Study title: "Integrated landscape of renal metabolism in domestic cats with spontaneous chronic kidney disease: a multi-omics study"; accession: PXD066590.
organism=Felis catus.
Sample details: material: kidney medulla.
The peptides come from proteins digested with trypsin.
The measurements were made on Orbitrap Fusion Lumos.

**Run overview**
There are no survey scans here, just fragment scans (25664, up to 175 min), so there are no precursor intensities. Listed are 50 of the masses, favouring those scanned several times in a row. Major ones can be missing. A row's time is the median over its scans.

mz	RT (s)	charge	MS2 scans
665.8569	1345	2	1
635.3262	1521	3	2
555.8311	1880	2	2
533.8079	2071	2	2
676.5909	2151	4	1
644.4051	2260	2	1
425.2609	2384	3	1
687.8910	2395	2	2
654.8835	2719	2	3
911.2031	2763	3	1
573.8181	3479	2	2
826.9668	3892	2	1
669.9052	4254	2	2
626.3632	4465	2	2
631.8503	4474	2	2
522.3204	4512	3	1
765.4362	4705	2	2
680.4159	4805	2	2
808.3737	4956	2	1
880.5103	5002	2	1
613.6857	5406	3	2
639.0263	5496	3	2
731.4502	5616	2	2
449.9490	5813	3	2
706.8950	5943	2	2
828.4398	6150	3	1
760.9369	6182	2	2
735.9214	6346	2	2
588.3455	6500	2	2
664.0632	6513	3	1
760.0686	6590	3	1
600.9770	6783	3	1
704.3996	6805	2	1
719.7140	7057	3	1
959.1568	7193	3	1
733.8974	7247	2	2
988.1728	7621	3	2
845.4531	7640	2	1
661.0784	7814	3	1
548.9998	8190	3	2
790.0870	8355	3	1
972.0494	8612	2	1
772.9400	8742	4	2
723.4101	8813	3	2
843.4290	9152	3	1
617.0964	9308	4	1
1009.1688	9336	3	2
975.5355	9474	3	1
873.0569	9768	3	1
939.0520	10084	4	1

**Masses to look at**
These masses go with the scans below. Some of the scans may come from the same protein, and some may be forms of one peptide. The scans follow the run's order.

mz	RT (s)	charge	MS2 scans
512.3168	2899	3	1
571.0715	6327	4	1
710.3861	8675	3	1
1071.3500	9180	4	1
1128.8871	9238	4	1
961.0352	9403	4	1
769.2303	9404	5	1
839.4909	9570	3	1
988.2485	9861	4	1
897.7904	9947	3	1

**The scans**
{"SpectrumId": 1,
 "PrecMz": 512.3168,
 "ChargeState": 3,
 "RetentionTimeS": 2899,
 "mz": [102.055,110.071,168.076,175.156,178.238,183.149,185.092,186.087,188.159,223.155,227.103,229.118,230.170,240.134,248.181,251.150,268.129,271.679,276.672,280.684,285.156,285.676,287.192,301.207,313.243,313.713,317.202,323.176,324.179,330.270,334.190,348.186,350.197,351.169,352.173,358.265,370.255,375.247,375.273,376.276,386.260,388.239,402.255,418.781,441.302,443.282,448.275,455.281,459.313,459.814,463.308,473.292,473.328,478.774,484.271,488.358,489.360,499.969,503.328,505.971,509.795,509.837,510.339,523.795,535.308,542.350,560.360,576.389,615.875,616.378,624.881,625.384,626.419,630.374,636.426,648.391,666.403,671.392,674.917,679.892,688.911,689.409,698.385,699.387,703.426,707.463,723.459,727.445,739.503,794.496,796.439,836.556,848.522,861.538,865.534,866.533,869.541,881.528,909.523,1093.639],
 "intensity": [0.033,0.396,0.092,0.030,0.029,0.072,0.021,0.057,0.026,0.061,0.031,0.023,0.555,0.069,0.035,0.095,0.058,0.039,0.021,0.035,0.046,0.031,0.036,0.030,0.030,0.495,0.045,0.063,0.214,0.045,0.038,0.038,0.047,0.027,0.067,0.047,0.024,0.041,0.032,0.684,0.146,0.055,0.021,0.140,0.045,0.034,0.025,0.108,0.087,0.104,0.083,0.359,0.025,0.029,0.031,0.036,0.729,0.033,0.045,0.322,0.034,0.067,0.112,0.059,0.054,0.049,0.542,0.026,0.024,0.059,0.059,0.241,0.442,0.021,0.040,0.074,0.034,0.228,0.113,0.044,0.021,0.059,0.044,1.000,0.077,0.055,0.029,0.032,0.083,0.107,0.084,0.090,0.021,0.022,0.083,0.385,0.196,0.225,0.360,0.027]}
Peaks accounted for: y1 +K[+229.1629] at 376.28, y2 +L at 489.36, y3 +H at 626.42, y3^2 at 313.71, y4 +I at 739.50, y4^2 at 370.26, y5 +P at 836.56, y5^2 at 418.78, y9^2 at 624.88, b1 +[+229.1629]-G at 287.19, b2 +V at 386.26, b3 +S at 473.29, b5 +PE at 699.39, b6 +P at 796.44, b7 +I at 909.52, b8^2 +H at 523.80, y9-H2O^2 at 615.88, b3-H2O at 455.28, a2 at 358.27, a5 at 671.39, a7 at 881.53, internal-SP at 185.09, internal-IH-CO at 223.16, internal-PE at 227.10, internal-IH at 251.15, imm. E at 102.06, imm. H at 110.07, cleaved tag at 230.17
Candidate peptides:
1) [+229.1629]-GVSPEPIHLK[+229.1629] (confident, 99%)
From: Dynamin-1-like protein (A0ABI7Y544)

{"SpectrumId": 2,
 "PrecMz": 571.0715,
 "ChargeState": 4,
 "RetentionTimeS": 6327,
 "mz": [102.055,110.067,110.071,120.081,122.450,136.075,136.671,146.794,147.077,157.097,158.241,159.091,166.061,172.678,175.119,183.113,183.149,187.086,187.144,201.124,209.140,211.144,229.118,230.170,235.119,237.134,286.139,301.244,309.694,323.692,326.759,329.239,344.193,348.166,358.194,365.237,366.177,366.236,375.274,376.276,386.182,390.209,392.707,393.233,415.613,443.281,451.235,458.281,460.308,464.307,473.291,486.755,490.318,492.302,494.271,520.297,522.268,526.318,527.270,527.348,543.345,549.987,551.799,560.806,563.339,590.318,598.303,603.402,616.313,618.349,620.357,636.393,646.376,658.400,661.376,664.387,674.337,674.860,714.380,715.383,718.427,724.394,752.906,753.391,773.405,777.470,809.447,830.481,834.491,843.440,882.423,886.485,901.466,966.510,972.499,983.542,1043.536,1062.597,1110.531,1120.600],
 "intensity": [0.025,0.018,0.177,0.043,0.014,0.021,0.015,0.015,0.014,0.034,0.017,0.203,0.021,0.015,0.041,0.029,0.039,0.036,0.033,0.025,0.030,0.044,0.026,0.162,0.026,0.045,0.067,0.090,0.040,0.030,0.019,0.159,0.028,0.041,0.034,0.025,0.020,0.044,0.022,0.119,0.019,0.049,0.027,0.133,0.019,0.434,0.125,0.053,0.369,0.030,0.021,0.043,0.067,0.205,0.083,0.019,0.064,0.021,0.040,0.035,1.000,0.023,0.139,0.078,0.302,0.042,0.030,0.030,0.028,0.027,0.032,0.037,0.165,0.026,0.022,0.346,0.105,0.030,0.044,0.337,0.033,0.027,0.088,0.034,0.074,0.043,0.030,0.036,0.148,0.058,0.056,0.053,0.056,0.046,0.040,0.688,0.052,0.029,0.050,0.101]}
Peaks accounted for: y1 +R at 175.12, y3 +TN at 390.21, y4 +H at 527.27, y5 +F at 674.34, y6 +V at 773.41, y7 +L at 886.49, y8 +P at 983.54, y9 +H at 1120.60, y9^2 at 560.81, y11^2 +EV at 674.86, y12^2 +V at 724.39, y13^2 +G at 752.91, y14^2 +L at 809.45, b1 +[+229.1629]-Y at 393.23, b2 +V at 492.30, b3 +A at 563.34, b4 +T at 664.39, b5 +L at 777.47, b6 +G at 834.49, b8 +VE at 1062.60, y8-NH3 at 966.51, y9-H2O^2 at 551.80, y12-H2O^2 at 715.38, b4-H2O at 646.38, a1 at 365.24, a2 at 464.31, a4 at 636.39, internal-GV at 157.10, internal-PL-CO at 183.15, internal-VE-CO at 201.12, internal-VH-CO at 209.14, internal-PL at 211.14, internal-VE at 229.12, internal-HP at 235.12, internal-VH at 237.13, internal-GVE at 286.14, internal-EVH-H2O at 348.17, internal-EVH at 366.18, internal-FHT at 386.18, imm. E at 102.06, imm. H at 110.07, imm. F at 120.08, imm. Y at 136.08, cleaved tag at 230.17
Candidate peptides:
1) [+229.1629]-YVATLGVEVHPLVFHTNR (confident, 99%)
From: GTP-binding nuclear protein Ran (A0ABI7ZWK2)

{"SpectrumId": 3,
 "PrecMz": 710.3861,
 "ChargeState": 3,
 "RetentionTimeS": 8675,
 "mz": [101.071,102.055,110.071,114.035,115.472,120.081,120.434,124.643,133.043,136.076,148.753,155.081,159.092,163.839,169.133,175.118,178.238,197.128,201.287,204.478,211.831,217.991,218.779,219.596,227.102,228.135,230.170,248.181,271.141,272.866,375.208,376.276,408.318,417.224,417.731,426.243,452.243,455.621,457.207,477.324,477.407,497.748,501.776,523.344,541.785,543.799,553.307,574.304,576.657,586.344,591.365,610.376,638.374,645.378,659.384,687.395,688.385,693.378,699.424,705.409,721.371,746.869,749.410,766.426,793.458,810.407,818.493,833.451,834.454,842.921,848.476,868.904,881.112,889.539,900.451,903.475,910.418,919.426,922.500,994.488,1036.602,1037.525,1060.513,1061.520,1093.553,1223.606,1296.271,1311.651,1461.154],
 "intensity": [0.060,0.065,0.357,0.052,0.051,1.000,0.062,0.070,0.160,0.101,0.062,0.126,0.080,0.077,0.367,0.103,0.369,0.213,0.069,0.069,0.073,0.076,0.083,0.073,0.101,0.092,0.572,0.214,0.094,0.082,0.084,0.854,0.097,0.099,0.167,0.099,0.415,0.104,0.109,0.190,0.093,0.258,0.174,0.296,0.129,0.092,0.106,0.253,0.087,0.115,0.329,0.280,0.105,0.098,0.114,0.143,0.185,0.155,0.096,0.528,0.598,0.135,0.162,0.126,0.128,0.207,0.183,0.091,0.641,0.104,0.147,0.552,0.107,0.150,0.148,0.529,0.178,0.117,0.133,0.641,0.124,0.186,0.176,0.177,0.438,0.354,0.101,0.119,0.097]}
Peaks accounted for: y1 +K[+229.1629] at 376.28, y2 +T at 477.32, y3 +N at 591.37, y4 +N at 705.41, y5 +I at 818.49, y6 +A at 889.54, y7 +F at 1036.60, b4 at 574.30, b5 +F at 721.37, b6 +L at 834.45, b7 +C[+57.0215] at 994.49, b8 +V at 1093.55, b10 +FA at 1311.65, y4-H2O at 687.40, y4-NH3 at 688.39, a5 at 693.38, imm. E at 102.06, imm. F at 120.08, imm. C(cam) at 133.04, cleaved tag at 230.17
Candidate peptides:
1) [+229.1629]-TGEGFLC[+57.0215]VFAINNTK[+229.1629] (confident, 99%)
From: KRAS proto-oncogene, GTPase (KRAS, A0ABI7XVY9)

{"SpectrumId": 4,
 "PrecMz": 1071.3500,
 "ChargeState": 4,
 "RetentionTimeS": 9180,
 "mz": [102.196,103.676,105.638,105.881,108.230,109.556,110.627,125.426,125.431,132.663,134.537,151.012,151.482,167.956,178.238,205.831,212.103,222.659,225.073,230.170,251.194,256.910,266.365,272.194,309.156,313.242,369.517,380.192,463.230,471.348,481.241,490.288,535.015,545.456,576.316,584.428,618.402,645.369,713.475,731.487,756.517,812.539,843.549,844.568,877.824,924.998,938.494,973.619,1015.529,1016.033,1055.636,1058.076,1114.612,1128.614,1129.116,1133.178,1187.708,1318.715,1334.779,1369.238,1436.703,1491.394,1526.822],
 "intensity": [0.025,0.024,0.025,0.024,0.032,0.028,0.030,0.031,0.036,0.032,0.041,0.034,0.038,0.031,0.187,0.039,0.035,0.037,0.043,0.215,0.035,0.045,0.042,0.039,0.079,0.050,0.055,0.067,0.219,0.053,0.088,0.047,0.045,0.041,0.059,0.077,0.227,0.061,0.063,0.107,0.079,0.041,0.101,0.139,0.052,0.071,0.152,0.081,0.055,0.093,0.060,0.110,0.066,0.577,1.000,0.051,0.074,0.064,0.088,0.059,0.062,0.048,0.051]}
Peaks accounted for: y3 +K[+229.1629]LE at 618.40, y4 +L at 731.49, y5 +L at 844.57, y6 +E at 973.62, y8 +DV at 1187.71, y9 +F at 1334.78, b5 at 756.52, b6 +S at 843.55, b8 +PD at 1055.64, b10^2 +YA at 645.37, b16^2 at 938.49, b18^2 +PG at 1015.53, b20^2 +II at 1128.61, y4-H2O at 713.48, internal-PPN at 309.16, internal-PPNA at 380.19, internal-PPNAT at 481.24, cleaved tag at 230.17, b18^2 M+1 at 1016.03, b20^2 M+1 at 1129.12
Candidate peptides:
1) AK[+229.1629]LTISPDYAYGATGHPGIIPPNATLVFDVELLK[+229.1629]LE (fairly confident, 90%)
From: peptidylprolyl isomerase (A0ABI8AG21)

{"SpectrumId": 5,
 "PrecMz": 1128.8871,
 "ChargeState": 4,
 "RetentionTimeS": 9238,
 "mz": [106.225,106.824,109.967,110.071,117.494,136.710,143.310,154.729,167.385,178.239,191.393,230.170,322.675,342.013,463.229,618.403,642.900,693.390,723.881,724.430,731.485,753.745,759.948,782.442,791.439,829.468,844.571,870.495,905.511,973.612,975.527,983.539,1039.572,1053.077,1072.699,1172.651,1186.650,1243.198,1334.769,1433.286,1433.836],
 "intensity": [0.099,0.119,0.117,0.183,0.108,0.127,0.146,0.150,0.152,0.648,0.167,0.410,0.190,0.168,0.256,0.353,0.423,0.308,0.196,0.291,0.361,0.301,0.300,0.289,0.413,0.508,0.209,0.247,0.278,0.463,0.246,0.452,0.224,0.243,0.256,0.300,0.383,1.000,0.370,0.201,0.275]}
Against scan 4, this peptide measures about 230.15 Da heavier. The peaks in common include scan 4's y3, y4, y5, y6 and y9.
Peaks accounted for: y3 +K[+229.1629]LE at 618.40, y4 +L at 731.49, y5 +L at 844.57, y6 +E at 973.61, y9 +FDV at 1334.77, y10 +V at 1433.84, b8^2 at 642.90, b9^2 +Y at 724.43, b10^2 +A at 759.95, b13^2 +YGA at 905.51, b16^2 +TGH at 1053.08, b18^3 +PG at 753.75, b19^2 +I at 1186.65, b19^3 at 791.44, b20^2 +I at 1243.20, b24^2 at 1433.29, imm. H at 110.07, cleaved tag at 230.17
Candidate peptides:
1) [+229.1629]-AK[+229.1629]LTISPDYAYGATGHPGIIPPN[+0.9840]ATLVFDVELLK[+229.1629]LE (fairly confident, 85%)
From: peptidylprolyl isomerase (A0ABI8AG21)

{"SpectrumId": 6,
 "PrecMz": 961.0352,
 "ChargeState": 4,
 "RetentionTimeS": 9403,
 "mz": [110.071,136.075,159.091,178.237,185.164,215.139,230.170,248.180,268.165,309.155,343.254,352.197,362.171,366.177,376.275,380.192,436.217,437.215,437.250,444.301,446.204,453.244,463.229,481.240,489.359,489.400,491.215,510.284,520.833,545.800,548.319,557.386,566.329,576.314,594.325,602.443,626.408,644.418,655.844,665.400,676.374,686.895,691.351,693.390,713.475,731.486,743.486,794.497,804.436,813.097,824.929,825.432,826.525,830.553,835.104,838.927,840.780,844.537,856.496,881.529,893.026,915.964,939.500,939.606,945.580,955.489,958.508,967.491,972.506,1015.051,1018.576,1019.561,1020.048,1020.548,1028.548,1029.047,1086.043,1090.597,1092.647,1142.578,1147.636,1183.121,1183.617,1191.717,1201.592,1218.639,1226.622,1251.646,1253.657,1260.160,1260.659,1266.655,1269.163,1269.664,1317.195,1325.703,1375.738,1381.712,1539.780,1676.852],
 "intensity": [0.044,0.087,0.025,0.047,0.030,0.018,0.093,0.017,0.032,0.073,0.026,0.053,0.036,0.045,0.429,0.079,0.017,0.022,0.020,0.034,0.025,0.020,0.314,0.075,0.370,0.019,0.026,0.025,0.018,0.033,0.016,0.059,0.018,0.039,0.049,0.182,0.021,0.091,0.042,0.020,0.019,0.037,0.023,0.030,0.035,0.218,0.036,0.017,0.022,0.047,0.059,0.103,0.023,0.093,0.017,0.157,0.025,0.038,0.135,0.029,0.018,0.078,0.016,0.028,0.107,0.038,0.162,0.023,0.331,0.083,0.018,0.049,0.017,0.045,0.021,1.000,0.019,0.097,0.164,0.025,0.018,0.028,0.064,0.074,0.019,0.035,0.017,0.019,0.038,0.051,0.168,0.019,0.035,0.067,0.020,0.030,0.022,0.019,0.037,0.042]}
Peaks accounted for: y1 +K[+229.1629] at 376.28, y2 +L at 489.36, y3 +L at 602.44, y4 +E at 731.49, y5 +V at 830.55, y6 +D at 945.58, y7 +F at 1092.65, y8 +V at 1191.72, y14^2 at 893.03, b1 +[+229.1629]-L at 343.25, b2 +T at 444.30, b3 +I at 557.39, b4 +S at 644.42, b6 +PD at 856.50, b7 +Y at 1019.56, b8 +A at 1090.60, b9 +Y at 1253.66, b11 +GA at 1381.71, b13 +TG at 1539.78, b14 +H at 1676.85, b14^2 at 838.93, b16^2 +PG at 915.96, b17^2 +I at 972.51, b18^2 +I at 1029.05, b21^2 +PPN at 1183.12, b22^2 +A at 1218.64, b23^2 +T at 1269.16, b24^2 +L at 1325.70, y4-H2O at 713.48, b4-H2O at 626.41, b18-H2O^2 at 1020.05, b23-H2O^2 at 1260.16, b23-NH3^2 at 1260.66, b24-NH3^2 at 1317.20, internal-TI at 215.14, internal-PGI at 268.17, internal-PPN at 309.16, internal-VFD at 362.17, internal-PPNA at 380.19, internal-PPNAT at 481.24, internal-FDVE at 491.22, internal-PPNATL at 594.33, imm. H at 110.07, imm. Y at 136.08, cleaved tag at 230.17, b21^2 M+1 at 1183.62, b23^2 M+1 at 1269.66
Candidate peptides:
1) [+229.1629]-LTISPDYAYGATGHPGIIPPNATLVFDVELLK[+229.1629] (confident, 99%)
From: peptidylprolyl isomerase (A0ABI8AG21)

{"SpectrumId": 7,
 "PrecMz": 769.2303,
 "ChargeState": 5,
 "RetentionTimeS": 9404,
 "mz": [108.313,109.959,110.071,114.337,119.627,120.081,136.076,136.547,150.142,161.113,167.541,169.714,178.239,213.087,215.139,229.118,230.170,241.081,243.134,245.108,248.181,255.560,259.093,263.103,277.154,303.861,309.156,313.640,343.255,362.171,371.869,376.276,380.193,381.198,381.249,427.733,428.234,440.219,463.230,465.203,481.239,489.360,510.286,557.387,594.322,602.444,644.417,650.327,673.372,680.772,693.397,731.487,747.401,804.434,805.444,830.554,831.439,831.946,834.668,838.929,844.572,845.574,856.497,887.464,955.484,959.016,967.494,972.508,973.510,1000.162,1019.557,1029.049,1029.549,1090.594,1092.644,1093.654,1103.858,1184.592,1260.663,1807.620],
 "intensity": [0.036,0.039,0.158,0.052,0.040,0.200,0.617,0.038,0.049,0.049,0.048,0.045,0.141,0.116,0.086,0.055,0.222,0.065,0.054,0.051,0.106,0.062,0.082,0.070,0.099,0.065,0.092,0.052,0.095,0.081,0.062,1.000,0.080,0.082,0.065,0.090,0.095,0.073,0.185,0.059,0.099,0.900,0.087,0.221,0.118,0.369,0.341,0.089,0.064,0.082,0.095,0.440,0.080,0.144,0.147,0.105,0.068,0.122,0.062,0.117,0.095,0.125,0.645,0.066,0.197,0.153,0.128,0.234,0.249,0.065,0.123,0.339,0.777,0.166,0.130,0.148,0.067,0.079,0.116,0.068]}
Peaks accounted for: y1 +K[+229.1629] at 376.28, y2 +L at 489.36, y3 +L at 602.44, y4 +E at 731.49, y5 +V at 830.55, y7 +FD at 1092.64, b1 +[+229.1629]-L at 343.26, b3 +TI at 557.39, b4 +S at 644.42, b6 +PD at 856.50, b7 +Y at 1019.56, b8 +A at 1090.59, b14^2 at 838.93, b17^2 +PGI at 972.51, b18^2 +I at 1029.05, b23-NH3^2 at 1260.66, internal-PD at 213.09, internal-TI at 215.14, internal-VE at 229.12, internal-EL at 243.13, internal-FD at 263.10, internal-PPN at 309.16, internal-VFD at 362.17, internal-PPNA at 380.19, internal-PGII at 381.25, internal-PPNAT at 481.24, internal-PPNATL at 594.32, imm. H at 110.07, imm. F at 120.08, imm. Y at 136.08, cleaved tag at 230.17, b18^2 M+1 at 1029.55, y7 M+1 at 1093.65
Candidate peptides:
1) [+229.1629]-LTISPDYAYGATGHPGIIPPNATLVFDVELLK[+229.1629] selected as M+1 (confident, 98%)
From: peptidylprolyl isomerase (A0ABI8AG21)

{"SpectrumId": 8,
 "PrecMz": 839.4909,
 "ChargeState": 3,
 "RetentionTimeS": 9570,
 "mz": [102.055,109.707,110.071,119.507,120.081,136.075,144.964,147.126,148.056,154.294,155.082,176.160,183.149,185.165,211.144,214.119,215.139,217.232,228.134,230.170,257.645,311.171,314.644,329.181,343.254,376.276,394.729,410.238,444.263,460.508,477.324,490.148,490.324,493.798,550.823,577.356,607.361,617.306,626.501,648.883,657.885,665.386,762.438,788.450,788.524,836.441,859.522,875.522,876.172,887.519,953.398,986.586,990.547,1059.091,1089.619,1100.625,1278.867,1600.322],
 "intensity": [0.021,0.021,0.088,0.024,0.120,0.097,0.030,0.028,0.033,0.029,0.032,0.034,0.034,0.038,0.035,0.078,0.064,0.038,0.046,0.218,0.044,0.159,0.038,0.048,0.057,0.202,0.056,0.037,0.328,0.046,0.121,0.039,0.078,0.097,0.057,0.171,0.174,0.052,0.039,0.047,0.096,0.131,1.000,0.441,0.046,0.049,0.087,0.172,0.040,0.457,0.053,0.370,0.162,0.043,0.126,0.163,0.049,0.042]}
Peaks accounted for: y1 +K[+229.1629] at 376.28, y2 +T at 477.32, y4 +GM at 665.39, y5 +P at 762.44, y6 +L at 875.52, y7 +D at 990.55, y8 +V at 1089.62, b1 +[+229.1629]-I at 343.25, b2 +F at 490.32, b3 +S at 577.36, b5 +PN at 788.45, b6 +V at 887.52, b7 +V at 986.59, b8 +N at 1100.63, a6 at 859.52, internal-PG at 155.08, internal-LP-CO at 183.15, internal-LP at 211.14, internal-NV at 214.12, internal-LT at 215.14, internal-NL at 228.13, internal-PNV at 311.17, internal-NLT at 329.18, internal-PNVV at 410.24, imm. F at 120.08, cleaved tag at 230.17
Candidate peptides:
1) [+229.1629]-IFSPNVVNLTLVDLPGMTK[+229.1629] (confident, 99%)
From: Dynamin-1-like protein (A0ABI7Y544)

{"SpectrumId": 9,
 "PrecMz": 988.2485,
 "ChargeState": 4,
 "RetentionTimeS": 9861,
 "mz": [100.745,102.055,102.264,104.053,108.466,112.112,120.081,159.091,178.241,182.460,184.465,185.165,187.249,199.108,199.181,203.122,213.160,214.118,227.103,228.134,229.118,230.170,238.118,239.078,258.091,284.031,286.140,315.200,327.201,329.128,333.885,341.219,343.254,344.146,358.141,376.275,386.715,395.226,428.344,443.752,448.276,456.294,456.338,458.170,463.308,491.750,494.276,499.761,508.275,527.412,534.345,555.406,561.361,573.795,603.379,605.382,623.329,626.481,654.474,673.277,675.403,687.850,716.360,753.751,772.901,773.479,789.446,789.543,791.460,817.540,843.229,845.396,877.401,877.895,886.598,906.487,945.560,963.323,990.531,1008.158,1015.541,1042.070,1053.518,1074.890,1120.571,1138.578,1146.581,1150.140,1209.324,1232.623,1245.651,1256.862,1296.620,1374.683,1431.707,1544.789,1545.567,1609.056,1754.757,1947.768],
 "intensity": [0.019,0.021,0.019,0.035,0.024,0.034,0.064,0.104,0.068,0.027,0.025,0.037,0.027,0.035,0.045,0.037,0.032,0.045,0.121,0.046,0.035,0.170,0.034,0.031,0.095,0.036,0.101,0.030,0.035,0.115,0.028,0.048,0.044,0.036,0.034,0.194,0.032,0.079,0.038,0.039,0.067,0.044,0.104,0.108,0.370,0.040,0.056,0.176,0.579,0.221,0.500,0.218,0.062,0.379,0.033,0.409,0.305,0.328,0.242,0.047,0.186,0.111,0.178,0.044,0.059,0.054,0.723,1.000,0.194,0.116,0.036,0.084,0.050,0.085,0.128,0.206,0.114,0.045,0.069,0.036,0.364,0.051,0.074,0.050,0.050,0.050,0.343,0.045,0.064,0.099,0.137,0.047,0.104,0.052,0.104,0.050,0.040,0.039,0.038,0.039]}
Peaks accounted for: y1 +K[+229.1629] at 376.28, y2 +S at 463.31, y3 +A at 534.35, y4 +A at 605.38, y5 +W at 791.46, y6 +D at 906.49, y7 +M[+15.9949] at 1053.52, y9 +GW at 1296.62, y13^2 at 877.40, b2 +[+229.1629]-FA at 448.28, b3 +L at 561.36, b4 +N at 675.40, b5 +N at 789.45, b7 +PE at 1015.54, b8 +M at 1146.58, b9 +V at 1245.65, b10 +E at 1374.68, b11 +G at 1431.71, b12 +L at 1544.79, y9-CH4SO at 1232.62, y13-CH4SO^2 at 845.40, internal-VEG at 286.14, internal-INV at 327.20, internal-PC[+57.0215]A at 329.13, internal-LIN at 341.22, internal-PEM at 358.14, internal-PC[+57.0215]AE at 458.17, imm. E at 102.06, imm. M at 104.05, imm. F at 120.08, imm. W at 159.09, cleaved tag at 230.17, y13^2 M+1 at 877.90
Candidate peptides:
1) [+229.1629]-FALNNPEMVEGLVLINVNPC[+57.0215]AEGWM[+15.9949]DWAASK[+229.1629] (confident, 99%)
From: N-myc downstream-regulated gene 1 protein (NDRG1, A0ABI7WCY6)

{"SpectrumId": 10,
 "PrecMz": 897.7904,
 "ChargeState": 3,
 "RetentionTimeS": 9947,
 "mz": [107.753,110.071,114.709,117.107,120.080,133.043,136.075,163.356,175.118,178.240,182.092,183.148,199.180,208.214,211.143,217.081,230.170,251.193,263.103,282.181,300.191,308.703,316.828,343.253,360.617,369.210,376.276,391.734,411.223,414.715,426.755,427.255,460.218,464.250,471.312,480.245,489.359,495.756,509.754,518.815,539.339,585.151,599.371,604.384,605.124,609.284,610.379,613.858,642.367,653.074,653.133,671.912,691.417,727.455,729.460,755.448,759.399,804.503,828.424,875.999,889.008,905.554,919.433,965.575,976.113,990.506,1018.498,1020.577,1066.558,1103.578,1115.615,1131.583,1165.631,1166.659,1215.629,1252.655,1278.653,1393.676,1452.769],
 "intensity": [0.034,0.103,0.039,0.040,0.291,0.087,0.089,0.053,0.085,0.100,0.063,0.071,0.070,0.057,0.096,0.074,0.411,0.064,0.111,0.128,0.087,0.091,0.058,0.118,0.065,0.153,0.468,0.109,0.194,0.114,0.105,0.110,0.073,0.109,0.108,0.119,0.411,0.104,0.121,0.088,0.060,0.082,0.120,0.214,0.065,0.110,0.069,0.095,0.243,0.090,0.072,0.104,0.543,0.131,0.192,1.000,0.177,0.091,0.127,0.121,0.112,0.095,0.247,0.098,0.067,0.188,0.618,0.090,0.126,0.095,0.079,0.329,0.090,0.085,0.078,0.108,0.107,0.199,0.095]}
Peaks accounted for: y1 +K[+229.1629] at 376.28, y2 +L at 489.36, y3 +D at 604.38, y4 +S at 691.42, y5 +L at 804.50, y6 +T at 905.55, y7 +D at 1020.58, b1 +[+229.1629]-L at 343.25, b2 +Q at 471.31, b3 +Q at 599.37, b4 +C[+57.0215] at 759.40, b5 +C[+57.0215] at 919.43, b6 +V at 1018.50, b7 +I at 1131.58, b8 +F at 1278.65, b9 +D at 1393.68, y12-H2O^2 at 828.42, a6 at 990.51, imm. F at 120.08, imm. C(cam) at 133.04, cleaved tag at 230.17
Candidate peptides:
1) [+229.1629]-LQQC[+57.0215]C[+57.0215]VIFDFMDTLSDLK[+229.1629] (confident, 99%)
From: Serine/threonine-protein phosphatase 2A 56 kDa regulatory subunit (PPP2R5E, A0ABI7ZHD1)

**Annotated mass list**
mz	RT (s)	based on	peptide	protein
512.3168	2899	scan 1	[+229.1629]-GVSPEPIHLK[+229.1629]	Dynamin-1-like protein (A0ABI7Y544)
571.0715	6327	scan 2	[+229.1629]-YVATLGVEVHPLVFHTNR	GTP-binding nuclear protein Ran (A0ABI7ZWK2)
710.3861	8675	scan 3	[+229.1629]-TGEGFLC[+57.0215]VFAINNTK[+229.1629]	KRAS
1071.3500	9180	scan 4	AK[+229.1629]LTISPDYAYGATGHPGIIPPNATLVFDVELLK[+229.1629]LE	peptidylprolyl isomerase (A0ABI8AG21)
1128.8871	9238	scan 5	[+229.1629]-AK[+229.1629]LTISPDYAYGATGHPGIIPPN[+0.9840]ATLVFDVELLK[+229.1629]LE	peptidylprolyl isomerase (A0ABI8AG21)
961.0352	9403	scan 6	[+229.1629]-LTISPDYAYGATGHPGIIPPNATLVFDVELLK[+229.1629]	peptidylprolyl isomerase (A0ABI8AG21)
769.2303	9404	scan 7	[+229.1629]-LTISPDYAYGATGHPGIIPPNATLVFDVELLK[+229.1629] selected as M+1	peptidylprolyl isomerase (A0ABI8AG21)
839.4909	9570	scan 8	[+229.1629]-IFSPNVVNLTLVDLPGMTK[+229.1629]	Dynamin-1-like protein (A0ABI7Y544)
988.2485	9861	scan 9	[+229.1629]-FALNNPEMVEGLVLINVNPC[+57.0215]AEGWM[+15.9949]DWAASK[+229.1629]	NDRG1
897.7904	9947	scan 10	[+229.1629]-LQQC[+57.0215]C[+57.0215]VIFDFMDTLSDLK[+229.1629]	PPP2R5E

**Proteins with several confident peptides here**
- Scans 1 and 8: 2 peptides of Dynamin-1-like protein (A0ABI7Y544). These scans cover residues 176-204 of its 788 residues.
- Scans 4, 5, 6 and 7: 2 peptides of peptidylprolyl isomerase (A0ABI8AG21). These scans cover residues 224-259 of its 259 residues.